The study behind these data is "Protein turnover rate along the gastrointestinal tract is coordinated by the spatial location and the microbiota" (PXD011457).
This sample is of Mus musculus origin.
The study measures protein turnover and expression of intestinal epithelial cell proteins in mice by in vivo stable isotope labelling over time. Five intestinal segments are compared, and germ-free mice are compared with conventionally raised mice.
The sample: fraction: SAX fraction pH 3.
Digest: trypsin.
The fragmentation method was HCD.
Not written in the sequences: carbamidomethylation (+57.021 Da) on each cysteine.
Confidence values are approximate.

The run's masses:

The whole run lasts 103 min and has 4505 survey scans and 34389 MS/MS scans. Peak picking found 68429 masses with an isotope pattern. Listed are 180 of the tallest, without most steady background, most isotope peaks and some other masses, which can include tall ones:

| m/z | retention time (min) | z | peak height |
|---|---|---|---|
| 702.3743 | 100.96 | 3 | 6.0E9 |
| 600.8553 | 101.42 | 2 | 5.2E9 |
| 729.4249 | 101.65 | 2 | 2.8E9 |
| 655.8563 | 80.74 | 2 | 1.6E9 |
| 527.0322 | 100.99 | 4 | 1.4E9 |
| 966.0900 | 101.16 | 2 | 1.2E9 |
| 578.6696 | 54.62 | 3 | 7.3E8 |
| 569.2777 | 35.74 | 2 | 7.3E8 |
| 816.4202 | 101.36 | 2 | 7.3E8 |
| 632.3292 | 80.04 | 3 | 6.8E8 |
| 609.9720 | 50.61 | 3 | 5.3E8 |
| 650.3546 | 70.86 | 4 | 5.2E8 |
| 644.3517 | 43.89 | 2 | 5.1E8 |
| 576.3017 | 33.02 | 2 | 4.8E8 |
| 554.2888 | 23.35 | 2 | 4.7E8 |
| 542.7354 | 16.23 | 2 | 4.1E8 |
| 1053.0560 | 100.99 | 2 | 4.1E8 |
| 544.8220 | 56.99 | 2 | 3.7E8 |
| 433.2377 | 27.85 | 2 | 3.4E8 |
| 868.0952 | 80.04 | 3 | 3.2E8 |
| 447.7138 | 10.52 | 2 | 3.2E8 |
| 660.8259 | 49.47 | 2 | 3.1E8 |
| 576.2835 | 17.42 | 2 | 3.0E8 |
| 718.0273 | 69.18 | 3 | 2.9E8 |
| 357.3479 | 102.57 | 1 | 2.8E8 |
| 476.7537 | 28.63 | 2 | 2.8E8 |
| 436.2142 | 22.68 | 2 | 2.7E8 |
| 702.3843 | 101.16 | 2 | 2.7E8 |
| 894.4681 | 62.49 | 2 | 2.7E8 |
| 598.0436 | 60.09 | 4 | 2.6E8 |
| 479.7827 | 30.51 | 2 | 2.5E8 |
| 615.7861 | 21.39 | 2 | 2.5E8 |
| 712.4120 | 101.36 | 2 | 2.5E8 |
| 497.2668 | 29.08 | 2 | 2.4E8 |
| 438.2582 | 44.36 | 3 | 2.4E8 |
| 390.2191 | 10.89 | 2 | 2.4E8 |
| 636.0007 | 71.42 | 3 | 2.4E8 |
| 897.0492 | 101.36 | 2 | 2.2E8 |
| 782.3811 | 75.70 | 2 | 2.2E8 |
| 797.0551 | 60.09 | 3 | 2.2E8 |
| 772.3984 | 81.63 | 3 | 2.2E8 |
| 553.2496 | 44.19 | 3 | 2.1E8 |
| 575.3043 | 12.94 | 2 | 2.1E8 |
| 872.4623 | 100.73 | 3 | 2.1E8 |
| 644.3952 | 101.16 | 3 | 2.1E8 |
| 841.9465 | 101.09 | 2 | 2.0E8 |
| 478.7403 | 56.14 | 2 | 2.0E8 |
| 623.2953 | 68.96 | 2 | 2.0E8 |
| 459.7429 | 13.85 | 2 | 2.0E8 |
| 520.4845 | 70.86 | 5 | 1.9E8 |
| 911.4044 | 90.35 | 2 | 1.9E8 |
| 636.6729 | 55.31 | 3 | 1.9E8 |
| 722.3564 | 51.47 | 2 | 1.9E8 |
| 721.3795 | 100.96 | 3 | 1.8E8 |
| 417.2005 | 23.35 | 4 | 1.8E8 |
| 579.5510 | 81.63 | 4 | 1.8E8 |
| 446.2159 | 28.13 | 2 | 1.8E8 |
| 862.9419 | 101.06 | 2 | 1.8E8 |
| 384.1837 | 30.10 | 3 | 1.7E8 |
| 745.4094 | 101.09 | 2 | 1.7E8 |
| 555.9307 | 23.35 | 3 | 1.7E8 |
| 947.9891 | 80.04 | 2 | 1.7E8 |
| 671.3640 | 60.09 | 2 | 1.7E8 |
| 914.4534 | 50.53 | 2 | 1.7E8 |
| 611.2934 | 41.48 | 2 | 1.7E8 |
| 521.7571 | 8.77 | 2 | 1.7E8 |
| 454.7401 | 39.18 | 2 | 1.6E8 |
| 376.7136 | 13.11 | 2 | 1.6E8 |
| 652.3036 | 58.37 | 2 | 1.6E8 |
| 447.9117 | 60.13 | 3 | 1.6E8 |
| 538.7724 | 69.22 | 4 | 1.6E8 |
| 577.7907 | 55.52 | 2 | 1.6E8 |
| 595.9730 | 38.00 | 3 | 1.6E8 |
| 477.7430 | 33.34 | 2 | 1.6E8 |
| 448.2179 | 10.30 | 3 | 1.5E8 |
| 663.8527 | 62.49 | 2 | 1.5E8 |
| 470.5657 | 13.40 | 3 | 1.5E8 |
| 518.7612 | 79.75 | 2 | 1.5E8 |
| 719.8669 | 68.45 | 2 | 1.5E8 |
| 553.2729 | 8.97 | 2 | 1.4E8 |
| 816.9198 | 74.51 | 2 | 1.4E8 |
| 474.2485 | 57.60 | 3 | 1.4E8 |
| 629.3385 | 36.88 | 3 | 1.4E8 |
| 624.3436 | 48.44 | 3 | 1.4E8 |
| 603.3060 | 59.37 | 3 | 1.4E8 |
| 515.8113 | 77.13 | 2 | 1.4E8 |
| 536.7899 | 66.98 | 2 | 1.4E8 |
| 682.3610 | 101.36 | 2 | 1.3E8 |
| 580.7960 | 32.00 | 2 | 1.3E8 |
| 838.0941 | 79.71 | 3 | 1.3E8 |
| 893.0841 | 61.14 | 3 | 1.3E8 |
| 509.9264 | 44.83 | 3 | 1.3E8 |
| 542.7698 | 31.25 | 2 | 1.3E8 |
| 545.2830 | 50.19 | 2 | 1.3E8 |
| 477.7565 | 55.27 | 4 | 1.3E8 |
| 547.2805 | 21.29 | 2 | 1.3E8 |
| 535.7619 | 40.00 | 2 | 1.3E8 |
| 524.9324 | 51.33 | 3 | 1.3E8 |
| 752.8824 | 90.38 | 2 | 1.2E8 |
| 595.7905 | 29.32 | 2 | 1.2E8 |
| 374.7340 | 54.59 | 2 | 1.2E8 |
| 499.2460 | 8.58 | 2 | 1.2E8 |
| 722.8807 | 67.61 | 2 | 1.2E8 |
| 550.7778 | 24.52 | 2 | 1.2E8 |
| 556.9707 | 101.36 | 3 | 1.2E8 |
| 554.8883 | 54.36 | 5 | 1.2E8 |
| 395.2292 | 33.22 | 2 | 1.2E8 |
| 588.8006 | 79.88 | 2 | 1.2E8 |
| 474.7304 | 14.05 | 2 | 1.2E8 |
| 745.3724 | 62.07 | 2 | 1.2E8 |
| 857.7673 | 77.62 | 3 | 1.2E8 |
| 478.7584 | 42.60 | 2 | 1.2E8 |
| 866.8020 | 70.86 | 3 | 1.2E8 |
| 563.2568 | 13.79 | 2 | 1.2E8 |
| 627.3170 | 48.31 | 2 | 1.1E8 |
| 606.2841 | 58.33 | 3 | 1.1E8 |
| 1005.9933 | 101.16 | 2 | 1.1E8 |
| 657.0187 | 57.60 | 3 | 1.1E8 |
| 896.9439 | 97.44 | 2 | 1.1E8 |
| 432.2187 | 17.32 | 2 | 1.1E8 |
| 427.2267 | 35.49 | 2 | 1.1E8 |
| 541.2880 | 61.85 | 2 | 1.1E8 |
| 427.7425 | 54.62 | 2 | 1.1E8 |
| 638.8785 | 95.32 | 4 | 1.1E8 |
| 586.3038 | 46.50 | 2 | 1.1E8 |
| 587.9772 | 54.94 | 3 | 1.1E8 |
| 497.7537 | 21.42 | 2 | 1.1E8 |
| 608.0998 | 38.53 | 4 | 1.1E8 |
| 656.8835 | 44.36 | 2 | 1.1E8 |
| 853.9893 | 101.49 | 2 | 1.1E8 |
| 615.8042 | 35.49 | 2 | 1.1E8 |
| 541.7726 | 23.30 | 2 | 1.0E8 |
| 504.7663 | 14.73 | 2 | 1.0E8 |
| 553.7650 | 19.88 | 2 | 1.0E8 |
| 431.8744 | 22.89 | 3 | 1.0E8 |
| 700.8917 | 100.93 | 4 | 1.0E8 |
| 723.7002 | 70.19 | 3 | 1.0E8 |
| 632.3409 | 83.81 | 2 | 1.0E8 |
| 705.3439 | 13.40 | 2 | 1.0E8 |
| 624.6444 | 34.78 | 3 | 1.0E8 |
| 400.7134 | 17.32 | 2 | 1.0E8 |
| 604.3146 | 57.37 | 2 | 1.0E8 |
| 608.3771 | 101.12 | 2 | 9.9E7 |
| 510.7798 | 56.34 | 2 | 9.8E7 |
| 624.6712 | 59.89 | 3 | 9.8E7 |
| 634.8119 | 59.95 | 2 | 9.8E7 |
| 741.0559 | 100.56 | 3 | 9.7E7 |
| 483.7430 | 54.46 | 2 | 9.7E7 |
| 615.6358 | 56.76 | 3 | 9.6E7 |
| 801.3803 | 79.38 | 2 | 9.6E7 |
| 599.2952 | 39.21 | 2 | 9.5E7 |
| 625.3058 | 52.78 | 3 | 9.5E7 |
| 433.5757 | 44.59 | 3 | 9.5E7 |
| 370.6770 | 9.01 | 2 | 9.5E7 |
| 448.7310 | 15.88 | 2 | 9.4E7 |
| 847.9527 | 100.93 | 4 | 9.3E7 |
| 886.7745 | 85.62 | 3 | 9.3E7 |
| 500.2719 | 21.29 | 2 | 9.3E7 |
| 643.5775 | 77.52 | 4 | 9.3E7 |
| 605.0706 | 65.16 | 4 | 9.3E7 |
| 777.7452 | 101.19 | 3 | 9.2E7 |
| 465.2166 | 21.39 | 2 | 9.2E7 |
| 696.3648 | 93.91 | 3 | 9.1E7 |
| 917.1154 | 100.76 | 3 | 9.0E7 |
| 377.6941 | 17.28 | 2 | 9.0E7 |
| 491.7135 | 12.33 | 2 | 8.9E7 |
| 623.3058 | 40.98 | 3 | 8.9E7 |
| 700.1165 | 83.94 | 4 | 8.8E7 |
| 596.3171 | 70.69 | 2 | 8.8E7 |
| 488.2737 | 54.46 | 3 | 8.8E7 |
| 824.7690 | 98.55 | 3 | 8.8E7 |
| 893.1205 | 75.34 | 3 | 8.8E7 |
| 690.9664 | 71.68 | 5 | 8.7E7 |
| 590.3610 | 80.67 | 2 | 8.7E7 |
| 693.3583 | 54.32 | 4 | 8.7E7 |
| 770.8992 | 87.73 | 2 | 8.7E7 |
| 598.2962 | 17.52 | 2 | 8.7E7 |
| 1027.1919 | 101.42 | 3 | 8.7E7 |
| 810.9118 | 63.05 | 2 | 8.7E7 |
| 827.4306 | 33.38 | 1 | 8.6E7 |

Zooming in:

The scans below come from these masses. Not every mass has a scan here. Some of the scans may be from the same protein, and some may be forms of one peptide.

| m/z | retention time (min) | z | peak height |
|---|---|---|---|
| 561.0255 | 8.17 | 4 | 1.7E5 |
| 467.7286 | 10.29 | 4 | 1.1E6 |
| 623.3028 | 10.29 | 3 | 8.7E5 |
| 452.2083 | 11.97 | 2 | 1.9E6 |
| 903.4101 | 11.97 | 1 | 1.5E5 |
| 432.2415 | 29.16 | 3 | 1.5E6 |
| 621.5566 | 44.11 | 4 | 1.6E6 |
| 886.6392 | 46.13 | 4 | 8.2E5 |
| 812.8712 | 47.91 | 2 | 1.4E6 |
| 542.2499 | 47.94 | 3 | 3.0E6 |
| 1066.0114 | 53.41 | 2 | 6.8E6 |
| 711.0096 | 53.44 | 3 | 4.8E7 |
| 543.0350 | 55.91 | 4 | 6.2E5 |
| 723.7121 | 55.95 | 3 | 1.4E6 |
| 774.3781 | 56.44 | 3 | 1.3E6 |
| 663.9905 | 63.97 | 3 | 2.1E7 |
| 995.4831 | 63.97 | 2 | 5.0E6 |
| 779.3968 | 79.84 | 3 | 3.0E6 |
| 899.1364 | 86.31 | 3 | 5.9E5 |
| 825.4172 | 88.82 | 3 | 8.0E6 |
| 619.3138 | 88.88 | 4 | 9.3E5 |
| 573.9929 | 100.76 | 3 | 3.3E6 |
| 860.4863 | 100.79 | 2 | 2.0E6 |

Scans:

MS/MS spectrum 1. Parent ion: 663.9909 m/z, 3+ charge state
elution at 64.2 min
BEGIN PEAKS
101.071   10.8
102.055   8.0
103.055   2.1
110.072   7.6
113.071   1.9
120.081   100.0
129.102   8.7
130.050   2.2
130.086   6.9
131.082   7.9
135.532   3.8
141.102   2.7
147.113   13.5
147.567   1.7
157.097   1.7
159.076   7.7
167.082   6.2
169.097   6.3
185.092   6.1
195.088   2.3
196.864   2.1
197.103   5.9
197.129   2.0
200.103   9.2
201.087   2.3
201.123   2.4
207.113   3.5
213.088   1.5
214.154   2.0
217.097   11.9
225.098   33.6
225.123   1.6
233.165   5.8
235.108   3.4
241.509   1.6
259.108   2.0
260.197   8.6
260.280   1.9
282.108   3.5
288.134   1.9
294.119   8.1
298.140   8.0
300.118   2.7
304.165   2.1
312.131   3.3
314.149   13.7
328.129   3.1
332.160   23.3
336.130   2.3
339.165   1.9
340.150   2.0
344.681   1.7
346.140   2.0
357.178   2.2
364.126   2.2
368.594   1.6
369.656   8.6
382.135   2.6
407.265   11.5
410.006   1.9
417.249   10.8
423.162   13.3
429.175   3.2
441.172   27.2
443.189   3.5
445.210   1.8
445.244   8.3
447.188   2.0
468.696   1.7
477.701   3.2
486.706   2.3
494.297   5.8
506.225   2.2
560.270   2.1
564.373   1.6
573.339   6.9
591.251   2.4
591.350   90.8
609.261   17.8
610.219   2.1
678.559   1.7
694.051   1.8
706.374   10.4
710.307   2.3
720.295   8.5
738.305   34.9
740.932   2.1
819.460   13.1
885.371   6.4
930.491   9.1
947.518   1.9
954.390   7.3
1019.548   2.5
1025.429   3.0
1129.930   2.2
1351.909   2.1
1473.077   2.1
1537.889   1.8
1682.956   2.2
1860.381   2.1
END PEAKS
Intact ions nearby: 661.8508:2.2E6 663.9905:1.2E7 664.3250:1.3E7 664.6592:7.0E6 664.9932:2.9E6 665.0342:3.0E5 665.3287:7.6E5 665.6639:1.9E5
Proposed peptide: SHSEPAEFSAQLDPSFIK (high)
Ion assignments: y1 147.113; y2 260.197; y3 407.265; y4 494.297; y5 591.350; y6 706.374; y7 819.460; y8 947.518; b2 225.098; b3 312.131; b4 441.172; b6 609.261; b7 738.305; b7 2+ 369.656; b8 885.371; b8 2+ 443.189; b9 2+ 486.706; y1-H2O 129.102; y1-NH3 130.086; y5-H2O 573.339; y8-NH3 930.491; b3-H2O 294.119; b4-H2O 423.162; b6-H2O 591.251; b7-H2O 720.295; b9-H2O 954.390; b9-H2O 2+ 477.701; b10-H2O 1025.429; a2 197.103; a7 710.307; internal SA-CO 131.082; internal PA-CO 141.102; internal PS-CO 157.097; internal SA 159.076; internal PS-H2O 167.082; internal PA 169.097; internal PS 185.092; internal AQ 200.103; internal AE 201.087; internal FS-CO 207.113; internal DP 213.088; internal FS-H2O 217.097; internal FS 235.108; internal DPS-H2O 282.108; internal EPA 298.140; internal DPS 300.118; internal PSF-H2O 314.149; internal PSF 332.160; internal QLD 357.178; internal PAEF 445.210; internal PSFI 445.244; internal DPSF 447.188; Q immonium 101.071; E immonium 102.055; H immonium 110.072; F immonium 120.081

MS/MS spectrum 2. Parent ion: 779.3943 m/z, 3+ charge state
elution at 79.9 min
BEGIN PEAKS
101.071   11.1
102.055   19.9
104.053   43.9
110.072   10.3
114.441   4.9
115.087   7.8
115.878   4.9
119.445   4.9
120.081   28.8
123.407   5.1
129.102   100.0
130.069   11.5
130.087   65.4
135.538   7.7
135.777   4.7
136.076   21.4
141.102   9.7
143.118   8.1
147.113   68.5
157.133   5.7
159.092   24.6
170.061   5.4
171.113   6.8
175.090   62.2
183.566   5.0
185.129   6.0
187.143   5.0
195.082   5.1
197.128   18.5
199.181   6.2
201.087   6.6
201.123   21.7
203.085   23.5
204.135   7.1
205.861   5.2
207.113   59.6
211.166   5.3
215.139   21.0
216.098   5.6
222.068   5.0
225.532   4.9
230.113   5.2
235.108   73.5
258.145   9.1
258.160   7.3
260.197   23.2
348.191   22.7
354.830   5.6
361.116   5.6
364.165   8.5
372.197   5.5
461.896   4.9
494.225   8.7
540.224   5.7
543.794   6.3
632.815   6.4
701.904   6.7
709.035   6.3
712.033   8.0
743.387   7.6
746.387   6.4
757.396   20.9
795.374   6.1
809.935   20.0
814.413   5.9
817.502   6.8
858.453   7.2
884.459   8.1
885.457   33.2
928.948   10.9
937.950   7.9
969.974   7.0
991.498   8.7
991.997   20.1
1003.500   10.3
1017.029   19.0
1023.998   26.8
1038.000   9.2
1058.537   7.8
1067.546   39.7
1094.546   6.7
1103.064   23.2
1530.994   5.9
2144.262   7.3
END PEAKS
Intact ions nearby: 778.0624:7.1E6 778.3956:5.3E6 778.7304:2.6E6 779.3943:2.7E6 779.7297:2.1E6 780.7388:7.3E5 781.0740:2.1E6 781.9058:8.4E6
Proposed peptide: MATGIEDSELRRTLQSLACGK (fairly high)
Ion assignments: y1 147.113; y2 204.135; y3 364.165; y12 2+ 701.904; y14 2+ 809.935; y18 2+ 1017.029; y19 2+ 1067.546; y19 3+ 712.033; y20 2+ 1103.064; b2 203.085; y1-H2O 129.102; y1-NH3 130.087; y8-H2O 858.453; y19-H2O 2+ 1058.537; y20-NH3 2+ 1094.546; a2 175.090; internal ATG 230.113; Q immonium 101.071; E immonium 102.055; M immonium 104.053

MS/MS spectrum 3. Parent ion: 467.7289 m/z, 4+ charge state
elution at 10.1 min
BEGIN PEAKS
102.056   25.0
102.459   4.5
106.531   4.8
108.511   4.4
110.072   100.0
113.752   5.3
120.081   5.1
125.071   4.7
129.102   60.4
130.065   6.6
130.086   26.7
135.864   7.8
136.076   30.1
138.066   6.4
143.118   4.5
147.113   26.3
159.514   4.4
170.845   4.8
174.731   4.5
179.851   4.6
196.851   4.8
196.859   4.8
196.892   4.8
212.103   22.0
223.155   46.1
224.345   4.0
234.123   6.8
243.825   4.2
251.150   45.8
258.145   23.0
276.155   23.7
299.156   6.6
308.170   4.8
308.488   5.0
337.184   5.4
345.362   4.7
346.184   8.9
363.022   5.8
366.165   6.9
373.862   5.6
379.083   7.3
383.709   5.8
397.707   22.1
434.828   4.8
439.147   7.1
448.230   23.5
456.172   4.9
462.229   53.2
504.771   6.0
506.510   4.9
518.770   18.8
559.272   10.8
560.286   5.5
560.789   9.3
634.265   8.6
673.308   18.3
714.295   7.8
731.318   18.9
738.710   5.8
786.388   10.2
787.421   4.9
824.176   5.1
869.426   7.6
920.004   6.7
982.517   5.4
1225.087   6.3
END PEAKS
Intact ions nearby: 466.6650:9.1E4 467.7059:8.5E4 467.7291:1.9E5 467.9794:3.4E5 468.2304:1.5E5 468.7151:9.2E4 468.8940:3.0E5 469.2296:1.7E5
Proposed peptide: HLYSRHELTPNEDEK (high)
Ion assignments: y1 147.113; y2 276.155; y5 634.265; y6 731.318; y6 2+ 366.165; b2 251.150; b6 2+ 397.707; b7 2+ 462.229; b7 3+ 308.488; b8 2+ 518.770; b8 3+ 346.184; y1-H2O 129.102; y1-NH3 130.086; y2-H2O 258.145; y6-NH3 714.295; b9-H2O 2+ 560.286; a2 223.155; internal PN 212.103; internal PNED 456.172; E immonium 102.056; H immonium 110.072; Y immonium 136.076

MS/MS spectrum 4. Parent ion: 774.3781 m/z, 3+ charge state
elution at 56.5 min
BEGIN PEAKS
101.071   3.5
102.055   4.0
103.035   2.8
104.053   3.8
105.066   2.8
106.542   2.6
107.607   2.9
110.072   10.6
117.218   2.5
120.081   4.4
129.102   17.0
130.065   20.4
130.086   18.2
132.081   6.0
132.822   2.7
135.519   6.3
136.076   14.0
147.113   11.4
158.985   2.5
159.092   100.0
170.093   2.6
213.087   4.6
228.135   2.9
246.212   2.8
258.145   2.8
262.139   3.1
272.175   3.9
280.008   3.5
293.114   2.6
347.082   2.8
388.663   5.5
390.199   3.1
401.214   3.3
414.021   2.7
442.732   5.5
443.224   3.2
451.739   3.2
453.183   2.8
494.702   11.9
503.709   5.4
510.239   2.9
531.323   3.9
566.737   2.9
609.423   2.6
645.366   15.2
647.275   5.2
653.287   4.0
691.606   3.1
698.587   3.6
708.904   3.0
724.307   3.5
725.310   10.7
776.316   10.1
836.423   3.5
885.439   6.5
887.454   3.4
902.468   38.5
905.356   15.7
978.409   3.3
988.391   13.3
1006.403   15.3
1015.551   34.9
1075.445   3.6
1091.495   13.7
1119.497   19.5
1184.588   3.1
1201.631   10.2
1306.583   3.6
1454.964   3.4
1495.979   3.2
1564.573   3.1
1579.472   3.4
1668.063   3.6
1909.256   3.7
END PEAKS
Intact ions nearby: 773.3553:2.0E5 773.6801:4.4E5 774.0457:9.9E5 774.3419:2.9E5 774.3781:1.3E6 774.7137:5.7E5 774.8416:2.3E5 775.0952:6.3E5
Proposed peptide: QRACMEETLWLQENIRDK isolated at M+1 (fairly high)
Ion assignments: y1 147.113; y2 262.139; y4 531.323; y5 645.366; y7 902.468; y7 2+ 451.739; y8 1015.551; y9 1201.631; b5 647.275; b6 776.316; b6 2+ 388.663; b7 905.356; b7 2+ 453.183; b8 1006.403; b8 2+ 503.709; b9 1119.497; b10 2+ 653.287; y1-H2O 129.102; y1-NH3 130.086; y3-NH3 401.214; y7-NH3 885.439; y7-H2O 2+ 442.732; y7-NH3 2+ 443.224; b3-NH3 2+ 170.093; b8-H2O 988.391; b8-H2O 2+ 494.702; a1 101.071; a8 978.409; a9 1091.495; internal NI 228.135; E immonium 102.055; M immonium 104.053; W immonium 159.092

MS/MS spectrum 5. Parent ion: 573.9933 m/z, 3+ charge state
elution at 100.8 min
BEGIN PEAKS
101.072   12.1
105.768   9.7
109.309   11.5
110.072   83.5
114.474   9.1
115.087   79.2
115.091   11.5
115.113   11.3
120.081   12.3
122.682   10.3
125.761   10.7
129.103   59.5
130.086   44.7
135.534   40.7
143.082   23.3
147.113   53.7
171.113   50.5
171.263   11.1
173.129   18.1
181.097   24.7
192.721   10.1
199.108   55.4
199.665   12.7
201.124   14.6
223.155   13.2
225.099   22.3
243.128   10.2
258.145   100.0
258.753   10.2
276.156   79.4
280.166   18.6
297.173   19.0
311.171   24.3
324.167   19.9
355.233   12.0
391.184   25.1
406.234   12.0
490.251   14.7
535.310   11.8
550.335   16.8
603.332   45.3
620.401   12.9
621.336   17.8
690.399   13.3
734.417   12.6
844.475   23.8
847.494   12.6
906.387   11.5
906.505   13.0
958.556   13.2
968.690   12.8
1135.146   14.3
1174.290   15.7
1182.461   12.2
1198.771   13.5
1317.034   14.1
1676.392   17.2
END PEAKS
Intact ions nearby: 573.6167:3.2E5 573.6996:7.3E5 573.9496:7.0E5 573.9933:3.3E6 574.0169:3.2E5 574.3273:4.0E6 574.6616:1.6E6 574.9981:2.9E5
Proposed peptide: AAPTVVSHLLQLVDEK (high)
Ion assignments: y1 147.113; y2 276.156; y3 391.184; y4 490.251; y5 603.332; y7 844.475; y12 2+ 690.399; b2 143.082; y1-H2O 129.103; y1-NH3 130.086; y2-H2O 258.145; a2 115.087; internal PT-CO 171.113; internal TV-CO 173.129; internal PT-H2O 181.097; internal PT 199.108; internal TV 201.124; internal SH 225.099; internal VSH 324.167; internal LLQ 355.233; internal PTVVSH 621.336; Q immonium 101.072; H immonium 110.072

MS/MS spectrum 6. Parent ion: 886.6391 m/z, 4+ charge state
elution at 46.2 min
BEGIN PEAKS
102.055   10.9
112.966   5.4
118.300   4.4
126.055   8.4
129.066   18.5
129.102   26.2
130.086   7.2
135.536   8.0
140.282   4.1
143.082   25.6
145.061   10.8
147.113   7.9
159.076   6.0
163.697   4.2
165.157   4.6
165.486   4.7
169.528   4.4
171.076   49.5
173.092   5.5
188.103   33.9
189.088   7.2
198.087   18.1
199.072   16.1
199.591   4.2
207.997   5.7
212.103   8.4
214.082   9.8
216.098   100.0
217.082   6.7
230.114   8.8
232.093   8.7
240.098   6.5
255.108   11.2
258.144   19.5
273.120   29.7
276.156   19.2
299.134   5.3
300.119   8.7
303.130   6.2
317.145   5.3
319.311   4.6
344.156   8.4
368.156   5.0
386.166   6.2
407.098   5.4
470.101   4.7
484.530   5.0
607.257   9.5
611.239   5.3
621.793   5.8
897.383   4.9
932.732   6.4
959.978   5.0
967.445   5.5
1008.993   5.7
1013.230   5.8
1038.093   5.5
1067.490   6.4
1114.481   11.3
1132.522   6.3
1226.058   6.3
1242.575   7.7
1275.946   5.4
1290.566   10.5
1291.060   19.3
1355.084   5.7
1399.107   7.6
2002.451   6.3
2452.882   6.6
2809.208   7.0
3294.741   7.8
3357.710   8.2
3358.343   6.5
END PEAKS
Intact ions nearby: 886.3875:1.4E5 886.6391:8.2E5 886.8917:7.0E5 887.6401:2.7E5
Proposed peptide: NTGASSGATSEESTEAEFCRIDKPLCHSEDEK isolated at M+1 (fairly high)
Ion assignments: y1 147.113; y2 276.156; y5 607.257; y9 1114.481; y10 1242.575; y10 2+ 621.793; y15 2+ 967.445; y17 2+ 1067.490; y20 2+ 1226.058; y21 2+ 1290.566; y22 2+ 1355.084; y23 3+ 932.732; b2 216.098; b3 273.120; b4 344.156; y1-H2O 129.102; y1-NH3 130.086; y2-H2O 258.144; b2-H2O 198.087; b2-NH3 199.072; b3-H2O 255.108; a2 188.103; internal GA 129.066; internal SG 145.061; internal TG 159.076; internal TS-H2O 171.076; internal AT 173.092; internal TS 189.088; internal TGA-H2O 212.103; internal SSG-H2O 214.082; internal SE 217.082; internal TGA 230.114; internal SSG 232.093; internal GASS 303.130; internal TGAS 317.145; E immonium 102.055; y21 2+ iso1 1291.060

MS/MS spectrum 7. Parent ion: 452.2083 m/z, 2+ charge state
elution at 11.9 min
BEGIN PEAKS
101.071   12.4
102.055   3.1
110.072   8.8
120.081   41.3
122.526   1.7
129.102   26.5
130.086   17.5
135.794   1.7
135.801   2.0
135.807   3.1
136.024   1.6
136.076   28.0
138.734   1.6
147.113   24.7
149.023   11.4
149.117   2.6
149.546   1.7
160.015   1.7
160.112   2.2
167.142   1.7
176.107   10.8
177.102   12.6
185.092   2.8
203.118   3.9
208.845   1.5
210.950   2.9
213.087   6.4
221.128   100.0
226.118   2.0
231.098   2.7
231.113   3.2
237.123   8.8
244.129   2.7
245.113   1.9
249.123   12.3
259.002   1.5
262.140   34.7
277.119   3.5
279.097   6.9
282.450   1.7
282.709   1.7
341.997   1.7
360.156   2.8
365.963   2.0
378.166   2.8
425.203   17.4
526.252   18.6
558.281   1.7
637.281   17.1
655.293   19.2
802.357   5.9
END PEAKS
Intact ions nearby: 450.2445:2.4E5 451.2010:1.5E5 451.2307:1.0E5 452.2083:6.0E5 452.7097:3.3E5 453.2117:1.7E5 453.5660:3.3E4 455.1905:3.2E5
Proposed peptide: TFETYDK (high)
Ion assignments: y1 147.113; y2 262.140; y3 425.203; y4 526.252; y5 655.293; y6 802.357; b2 249.123; b3 378.166; y1-H2O 129.102; y1-NH3 130.086; y2-H2O 244.129; y2-NH3 245.113; y5-H2O 637.281; b2-H2O 231.113; b3-H2O 360.156; a2 221.128; internal ET-H2O 213.087; internal ET 231.098; internal FE 277.119; internal YD 279.097; E immonium 102.055; F immonium 120.081; Y immonium 136.076

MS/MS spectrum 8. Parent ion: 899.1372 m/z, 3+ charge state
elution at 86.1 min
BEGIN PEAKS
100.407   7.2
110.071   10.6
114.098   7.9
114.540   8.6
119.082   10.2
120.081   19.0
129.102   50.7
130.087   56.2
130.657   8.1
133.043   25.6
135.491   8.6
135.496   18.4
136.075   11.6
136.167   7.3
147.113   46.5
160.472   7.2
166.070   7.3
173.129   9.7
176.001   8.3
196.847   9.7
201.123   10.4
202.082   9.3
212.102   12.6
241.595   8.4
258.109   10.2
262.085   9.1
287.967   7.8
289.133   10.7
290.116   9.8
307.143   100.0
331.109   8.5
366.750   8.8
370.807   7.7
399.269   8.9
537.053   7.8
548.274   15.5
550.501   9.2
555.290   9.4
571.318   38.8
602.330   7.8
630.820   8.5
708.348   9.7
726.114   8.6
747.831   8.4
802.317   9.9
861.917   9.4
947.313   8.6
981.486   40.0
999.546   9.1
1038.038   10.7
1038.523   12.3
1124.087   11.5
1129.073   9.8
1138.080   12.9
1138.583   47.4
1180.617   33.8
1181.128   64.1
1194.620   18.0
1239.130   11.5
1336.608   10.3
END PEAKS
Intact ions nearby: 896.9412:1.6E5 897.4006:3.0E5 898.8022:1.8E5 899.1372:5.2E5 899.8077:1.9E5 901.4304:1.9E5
Proposed peptide: TCSLFMRNIAPNISRAEIISLCK isolated at M+1 (fairly high)
Ion assignments: y1 147.113; y2 307.143; b2 262.085; b17 2+ 981.486; b18 2+ 1038.038; b20 2+ 1138.080; b21 2+ 1194.620; y1-H2O 129.102; y1-NH3 130.087; y2-H2O 289.133; y2-NH3 290.116; y5-H2O 602.330; b3-H2O 331.109; b20-H2O 2+ 1129.073; F immonium 120.081; C(cam) immonium 133.043; b20 2+ iso1 1138.583

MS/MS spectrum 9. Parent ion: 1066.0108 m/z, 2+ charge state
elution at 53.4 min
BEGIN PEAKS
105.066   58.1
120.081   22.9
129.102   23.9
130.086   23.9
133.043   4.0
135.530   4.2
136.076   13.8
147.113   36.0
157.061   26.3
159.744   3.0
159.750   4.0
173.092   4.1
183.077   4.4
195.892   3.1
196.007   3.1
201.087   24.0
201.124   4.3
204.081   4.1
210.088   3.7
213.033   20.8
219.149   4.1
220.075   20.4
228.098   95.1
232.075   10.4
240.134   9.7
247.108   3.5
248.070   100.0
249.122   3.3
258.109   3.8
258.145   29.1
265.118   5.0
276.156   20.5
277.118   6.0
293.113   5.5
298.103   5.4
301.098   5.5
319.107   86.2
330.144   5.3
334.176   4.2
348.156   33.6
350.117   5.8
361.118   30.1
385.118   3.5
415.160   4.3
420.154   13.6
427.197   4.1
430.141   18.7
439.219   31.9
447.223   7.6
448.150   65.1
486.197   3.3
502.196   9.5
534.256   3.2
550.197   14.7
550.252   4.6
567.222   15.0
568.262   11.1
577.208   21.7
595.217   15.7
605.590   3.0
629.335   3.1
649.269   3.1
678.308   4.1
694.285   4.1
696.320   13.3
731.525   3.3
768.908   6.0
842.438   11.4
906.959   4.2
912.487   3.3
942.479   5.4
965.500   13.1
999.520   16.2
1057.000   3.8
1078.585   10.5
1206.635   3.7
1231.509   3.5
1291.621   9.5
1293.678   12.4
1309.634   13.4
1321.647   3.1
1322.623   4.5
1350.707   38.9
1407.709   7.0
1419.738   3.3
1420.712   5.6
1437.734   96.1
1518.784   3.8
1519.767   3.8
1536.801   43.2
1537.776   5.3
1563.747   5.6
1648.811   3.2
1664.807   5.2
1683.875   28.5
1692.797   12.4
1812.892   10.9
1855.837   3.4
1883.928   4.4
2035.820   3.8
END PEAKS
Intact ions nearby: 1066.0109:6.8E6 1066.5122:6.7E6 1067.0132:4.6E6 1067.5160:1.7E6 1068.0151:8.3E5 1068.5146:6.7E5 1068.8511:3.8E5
Proposed peptide: SCAEFVSGSQLRIQEYEK (high)
Ion assignments: y1 147.113; y2 276.156; y3 439.219; y4 568.262; y5 696.320; y7 965.500; y8 1078.585; y9 1206.635; y10 1293.678; y11 1350.707; y12 1437.734; y13 1536.801; y13 2+ 768.908; y14 1683.875; y14 2+ 842.438; y15 2+ 906.959; y16 2+ 942.479; b2 248.070; b3 319.107; b4 448.150; b5 595.217; b6 694.285; b12 1322.623; b14 1563.747; b15 1692.797; y1-H2O 129.102; y1-NH3 130.086; y2-H2O 258.145; y4-H2O 550.252; y5-H2O 678.308; y12-NH3 1420.712; y13-H2O 1518.784; y13-NH3 1519.767; b3-H2O 301.098; b4-H2O 430.141; b5-H2O 577.208; a2 220.075; a4 420.154; a5 567.222; a15 1664.807; prec-H2O 2+ 1057.000; internal AE-CO 173.092; internal AE-H2O 183.077; internal AE 201.087; internal CA-CO 204.081; internal CA 232.075; internal EF-CO 249.122; internal QE 258.109; internal EY-CO 265.118; internal EF 277.118; internal EY 293.113; internal AEF-H2O 330.144; internal FVS 334.176; internal AEF 348.156; internal CAE 361.118; internal AEFV 447.223; internal IQEY 534.256; F immonium 120.081; C(cam) immonium 133.043; Y immonium 136.076

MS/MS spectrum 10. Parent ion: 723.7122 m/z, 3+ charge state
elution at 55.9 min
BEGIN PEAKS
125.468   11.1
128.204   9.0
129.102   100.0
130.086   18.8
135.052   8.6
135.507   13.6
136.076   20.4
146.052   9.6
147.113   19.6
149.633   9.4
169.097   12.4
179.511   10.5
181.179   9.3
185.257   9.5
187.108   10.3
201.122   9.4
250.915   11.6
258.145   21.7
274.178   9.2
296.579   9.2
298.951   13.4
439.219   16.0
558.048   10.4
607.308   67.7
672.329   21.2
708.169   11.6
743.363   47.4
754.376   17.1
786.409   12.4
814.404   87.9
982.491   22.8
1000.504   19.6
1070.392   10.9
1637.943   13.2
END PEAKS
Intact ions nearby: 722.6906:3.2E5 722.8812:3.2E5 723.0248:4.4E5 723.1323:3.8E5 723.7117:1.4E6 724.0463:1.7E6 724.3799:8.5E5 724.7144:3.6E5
Proposed peptide: SREDLAAAVSVSTKFPAYEK (fairly high)
Ion assignments: y1 147.113; y3 439.219; y5 607.308; y6 754.376; b6 672.329; b7 743.363; b8 814.404; b10 1000.504; y1-H2O 129.102; y1-NH3 130.086; y2-H2O 258.145; b10-H2O 982.491; a8 786.409; internal PA 169.097; internal VS 187.108; Y immonium 136.076

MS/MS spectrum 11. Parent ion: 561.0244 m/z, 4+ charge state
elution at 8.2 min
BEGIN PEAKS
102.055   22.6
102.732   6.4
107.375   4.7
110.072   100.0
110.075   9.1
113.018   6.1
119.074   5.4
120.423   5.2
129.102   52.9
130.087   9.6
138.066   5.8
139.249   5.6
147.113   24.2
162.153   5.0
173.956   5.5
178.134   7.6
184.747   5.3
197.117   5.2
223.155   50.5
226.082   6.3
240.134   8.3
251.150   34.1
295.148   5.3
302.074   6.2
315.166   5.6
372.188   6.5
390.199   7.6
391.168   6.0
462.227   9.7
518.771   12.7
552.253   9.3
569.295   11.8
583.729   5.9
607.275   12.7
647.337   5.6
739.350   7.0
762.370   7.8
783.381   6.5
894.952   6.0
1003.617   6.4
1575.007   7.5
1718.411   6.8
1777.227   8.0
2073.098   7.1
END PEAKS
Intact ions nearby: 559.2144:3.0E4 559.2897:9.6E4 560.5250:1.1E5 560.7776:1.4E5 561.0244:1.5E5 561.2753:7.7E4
Proposed peptide: HLYSRHELTPNEDEKQDK isolated at M+2 (medium); else HLYSRHELTPN[Deamidated]EDEKQDK isolated at M+1 (very low)
Ion assignments under the best match: y1 147.113; y3 390.199; y5 647.337; y6 762.370; b2 251.150; b7 2+ 462.227; b8 2+ 518.771; b9 2+ 569.295; y1-H2O 129.102; y1-NH3 130.087; y3-H2O 372.188; y5-H2O 2+ 315.166; a2 223.155; E immonium 102.055; H immonium 110.072

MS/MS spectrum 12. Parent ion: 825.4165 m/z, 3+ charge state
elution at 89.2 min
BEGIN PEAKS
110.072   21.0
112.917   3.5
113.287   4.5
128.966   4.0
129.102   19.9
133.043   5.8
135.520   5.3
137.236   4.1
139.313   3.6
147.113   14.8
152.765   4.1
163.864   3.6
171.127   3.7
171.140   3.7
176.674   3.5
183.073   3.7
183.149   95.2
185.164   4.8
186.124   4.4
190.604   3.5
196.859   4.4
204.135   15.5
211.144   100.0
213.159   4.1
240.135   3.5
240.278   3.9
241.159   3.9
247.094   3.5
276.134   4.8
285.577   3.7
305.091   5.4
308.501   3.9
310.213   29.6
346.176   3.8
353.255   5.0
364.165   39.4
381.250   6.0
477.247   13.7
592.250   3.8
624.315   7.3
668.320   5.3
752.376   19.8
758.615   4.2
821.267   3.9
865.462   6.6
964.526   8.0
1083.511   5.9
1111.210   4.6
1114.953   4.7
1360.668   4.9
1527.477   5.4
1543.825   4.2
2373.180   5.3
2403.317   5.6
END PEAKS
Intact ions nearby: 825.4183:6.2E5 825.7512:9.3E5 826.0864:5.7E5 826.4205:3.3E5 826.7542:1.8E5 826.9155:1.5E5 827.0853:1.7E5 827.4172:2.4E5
Proposed peptide: PLVATCGSGVTACHVVLGAFLCGK (high)
Ion assignments: y1 147.113; y2 204.135; y3 364.165; y4 477.247; y5 624.315; y7 752.376; y8 865.462; y9 964.526; b2 211.144; b3 310.213; b4 381.250; y1-H2O 129.102; y2-H2O 186.124; a2 183.149; a4 353.255; internal LV-CO 185.164; internal LV 213.159; internal GAF 276.134; internal CGS 305.091; H immonium 110.072; C(cam) immonium 133.043

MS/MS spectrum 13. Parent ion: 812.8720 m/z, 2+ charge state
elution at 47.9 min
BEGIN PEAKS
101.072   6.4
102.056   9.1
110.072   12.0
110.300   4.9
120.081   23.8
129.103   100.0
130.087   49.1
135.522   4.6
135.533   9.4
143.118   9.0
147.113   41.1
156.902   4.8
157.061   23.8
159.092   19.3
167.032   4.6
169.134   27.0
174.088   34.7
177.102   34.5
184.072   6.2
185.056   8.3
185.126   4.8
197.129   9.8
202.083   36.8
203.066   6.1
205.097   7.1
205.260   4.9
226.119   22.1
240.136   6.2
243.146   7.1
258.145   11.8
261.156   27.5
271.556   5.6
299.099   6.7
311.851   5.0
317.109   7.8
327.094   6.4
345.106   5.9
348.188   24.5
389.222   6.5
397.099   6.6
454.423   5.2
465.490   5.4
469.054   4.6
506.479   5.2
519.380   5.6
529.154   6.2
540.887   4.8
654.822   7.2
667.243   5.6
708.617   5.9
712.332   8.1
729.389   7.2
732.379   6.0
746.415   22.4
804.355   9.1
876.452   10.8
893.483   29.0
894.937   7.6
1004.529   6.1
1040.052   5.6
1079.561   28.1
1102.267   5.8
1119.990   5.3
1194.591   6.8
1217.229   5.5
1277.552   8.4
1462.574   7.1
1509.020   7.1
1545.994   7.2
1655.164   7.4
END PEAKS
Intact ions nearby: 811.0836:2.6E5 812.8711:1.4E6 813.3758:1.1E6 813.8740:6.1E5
Proposed peptide: NSDNDWFRLESNK (high)
Ion assignments: y1 147.113; y2 261.156; y3 348.188; y6 746.415; y7 893.483; y8 1079.561; y9 1194.591; y10 2+ 654.822; y11 2+ 712.332; b2 202.083; b3 317.109; b10 1277.552; y1-H2O 129.103; y1-NH3 130.087; y2-H2O 243.146; y6-NH3 729.389; y7-NH3 876.452; b2-H2O 184.072; b2-NH3 185.056; b3-H2O 299.099; b5-NH3 529.154; a2 174.088; prec-NH3 2+ 804.355; internal SD 203.066; internal DND 345.106; E immonium 102.056; F immonium 120.081; W immonium 159.092

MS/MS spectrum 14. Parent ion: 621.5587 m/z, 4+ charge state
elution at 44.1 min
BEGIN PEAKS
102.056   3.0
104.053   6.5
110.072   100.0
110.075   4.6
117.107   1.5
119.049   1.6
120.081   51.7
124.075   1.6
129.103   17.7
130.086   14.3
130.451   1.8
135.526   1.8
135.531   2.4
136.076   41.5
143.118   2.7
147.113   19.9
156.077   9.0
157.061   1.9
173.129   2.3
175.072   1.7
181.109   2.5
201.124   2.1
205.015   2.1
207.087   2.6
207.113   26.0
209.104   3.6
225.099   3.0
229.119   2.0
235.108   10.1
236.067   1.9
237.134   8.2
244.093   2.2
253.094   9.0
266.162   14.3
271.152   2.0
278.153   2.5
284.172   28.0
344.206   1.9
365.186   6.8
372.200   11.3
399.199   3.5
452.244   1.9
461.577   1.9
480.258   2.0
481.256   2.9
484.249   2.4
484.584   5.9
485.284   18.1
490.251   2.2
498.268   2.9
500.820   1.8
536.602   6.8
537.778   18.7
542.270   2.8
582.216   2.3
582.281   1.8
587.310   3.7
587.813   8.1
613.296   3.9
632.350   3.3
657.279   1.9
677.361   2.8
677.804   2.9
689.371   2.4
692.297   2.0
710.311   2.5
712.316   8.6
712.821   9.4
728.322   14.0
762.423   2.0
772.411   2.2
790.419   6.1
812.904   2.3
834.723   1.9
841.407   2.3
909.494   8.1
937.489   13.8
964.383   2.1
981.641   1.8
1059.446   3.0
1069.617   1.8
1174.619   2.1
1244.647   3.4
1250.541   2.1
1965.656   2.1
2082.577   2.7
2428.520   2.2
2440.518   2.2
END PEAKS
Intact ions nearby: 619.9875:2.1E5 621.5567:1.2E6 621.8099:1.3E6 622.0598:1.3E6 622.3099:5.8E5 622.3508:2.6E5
Proposed peptide: RNTLFGTFHVAHSSSLDDVDHK (high)
Ion assignments: y1 147.113; y2 284.172; y3 399.199; y4 498.268; y5 613.296; y6 728.322; y7 841.407; b2 271.152; b3 372.200; b4 485.284; b5 632.350; b6 689.371; b7 790.419; b8 937.489; b9 2+ 537.778; b10 2+ 587.310; b11 1244.647; b13 3+ 490.251; y1-H2O 129.103; y1-NH3 130.086; y2-H2O 266.162; y4-H2O 480.258; y6-H2O 710.311; b7-H2O 772.411; b15-H2O 2+ 812.904; a3 344.206; a7 762.423; a8 909.494; internal SS-H2O 157.061; internal SL-CO 173.129; internal SS 175.072; internal AH-CO 181.109; internal SL 201.124; internal HS-H2O 207.087; internal AH 209.104; internal HS 225.099; internal LD 229.119; internal HV 237.134; internal DH 253.094; H immonium 110.072; F immonium 120.081

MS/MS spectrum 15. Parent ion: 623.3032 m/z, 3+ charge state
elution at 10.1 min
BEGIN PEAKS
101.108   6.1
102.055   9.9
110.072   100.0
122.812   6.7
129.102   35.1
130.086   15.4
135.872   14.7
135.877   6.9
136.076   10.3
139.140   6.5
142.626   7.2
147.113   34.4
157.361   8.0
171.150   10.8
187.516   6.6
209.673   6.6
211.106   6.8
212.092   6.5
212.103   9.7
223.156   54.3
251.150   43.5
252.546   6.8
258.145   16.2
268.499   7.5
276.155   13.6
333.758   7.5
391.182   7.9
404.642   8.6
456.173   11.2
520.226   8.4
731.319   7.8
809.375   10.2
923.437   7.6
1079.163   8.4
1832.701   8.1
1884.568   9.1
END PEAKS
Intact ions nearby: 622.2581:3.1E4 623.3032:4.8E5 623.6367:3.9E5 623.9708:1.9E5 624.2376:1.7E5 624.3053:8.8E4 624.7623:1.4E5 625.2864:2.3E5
The same neutral mass as scan 3, in a different charge state and at about the same time. Recurring here: that scan's b2, y1, y2 and y6.
Proposed peptide: HLYSRHELTPNEDEK (high)
Ion assignments: y1 147.113; y2 276.155; y3 391.182; y4 520.226; y6 731.319; y13 2+ 809.375; b2 251.150; b7 923.437; y1-H2O 129.102; y1-NH3 130.086; y2-H2O 258.145; a2 223.156; internal PN 212.103; internal PNED 456.173; K immonium 101.108; E immonium 102.055; H immonium 110.072; Y immonium 136.076

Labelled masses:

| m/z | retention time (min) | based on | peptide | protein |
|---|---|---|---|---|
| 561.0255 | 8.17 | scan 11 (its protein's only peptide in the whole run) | HLYSRHELTPNEDEKQDK isolated at M+2 (uncertain) | Slc9a3 (rests on one peptide) |
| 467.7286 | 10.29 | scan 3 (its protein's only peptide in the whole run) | HLYSRHELTPNEDEK | Slc9a3 (rests on one peptide) |
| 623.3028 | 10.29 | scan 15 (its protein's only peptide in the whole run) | HLYSRHELTPNEDEK | Slc9a3 (rests on one peptide) |
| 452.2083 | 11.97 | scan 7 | TFETYDK | Naip2 |
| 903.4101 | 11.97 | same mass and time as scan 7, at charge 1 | TFETYDK | Naip2 |
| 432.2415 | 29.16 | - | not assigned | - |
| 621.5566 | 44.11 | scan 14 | RNTLFGTFHVAHSSSLDDVDHK | Stim1 |
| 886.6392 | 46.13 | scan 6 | NTGASSGATSEESTEAEFCRIDKPLCHSEDEK isolated at M+1 | Stim1 |
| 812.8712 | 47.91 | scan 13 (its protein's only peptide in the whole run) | NSDNDWFRLESNK | Ufc1 (rests on one peptide) |
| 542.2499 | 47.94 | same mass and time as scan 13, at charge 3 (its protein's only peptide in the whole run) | NSDNDWFRLESNK | Ufc1 (rests on one peptide) |
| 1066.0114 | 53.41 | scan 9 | SCAEFVSGSQLRIQEYEK | Atp5pd |
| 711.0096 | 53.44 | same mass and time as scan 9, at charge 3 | SCAEFVSGSQLRIQEYEK | Atp5pd |
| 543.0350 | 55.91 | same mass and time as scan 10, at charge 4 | SREDLAAAVSVSTKFPAYEK | Tjp2 |
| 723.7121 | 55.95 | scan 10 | SREDLAAAVSVSTKFPAYEK | Tjp2 |
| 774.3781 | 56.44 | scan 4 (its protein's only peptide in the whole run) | QRACMEETLWLQENIRDK isolated at M+1 | Itga6 (rests on one peptide) |
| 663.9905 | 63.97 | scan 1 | SHSEPAEFSAQLDPSFIK | Mpst |
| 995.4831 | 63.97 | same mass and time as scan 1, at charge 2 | SHSEPAEFSAQLDPSFIK | Mpst |
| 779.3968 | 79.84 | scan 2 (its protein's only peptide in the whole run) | MATGIEDSELRRTLQSLACGK | Cul4a (rests on one peptide) |
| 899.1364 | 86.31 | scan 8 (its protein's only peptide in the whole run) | TCSLFMRNIAPNISRAEIISLCK isolated at M+1 | Srrt (rests on one peptide) |
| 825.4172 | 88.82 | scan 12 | PLVATCGSGVTACHVVLGAFLCGK | Mpst |
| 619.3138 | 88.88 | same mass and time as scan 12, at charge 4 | PLVATCGSGVTACHVVLGAFLCGK | Mpst |
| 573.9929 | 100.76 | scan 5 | AAPTVVSHLLQLVDEK | Naip2 (or a close relative) |
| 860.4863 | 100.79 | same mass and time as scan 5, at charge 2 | AAPTVVSHLLQLVDEK | Naip2 (or a close relative) |

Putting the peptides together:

- Scans 1 and 12: 2 peptides of 3-mercaptopyruvate sulfurtransferase (Mpst, Q99J99). These scans cover residues 147-164 and 243-266 of its 297 residues.
- Scans 3, 11 and 15: 2 peptides of Sodium/hydrogen exchanger 3 (Slc9a3, G3X939). These scans cover residues 629-646 of its 829 residues.
- Scans 5 and 7: 2 peptides of Baculoviral IAP repeat-containing protein 1b (Naip2, Q9QUK4). These scans cover residues 66-72 and 847-862 of its 1447 residues. 1 of the peptides could also come from a close relative.
- Scans 6 and 14: 2 peptides of Stromal interaction molecule 1 (Stim1, P70302). These scans cover residues 31-62 and 387-408 of its 685 residues.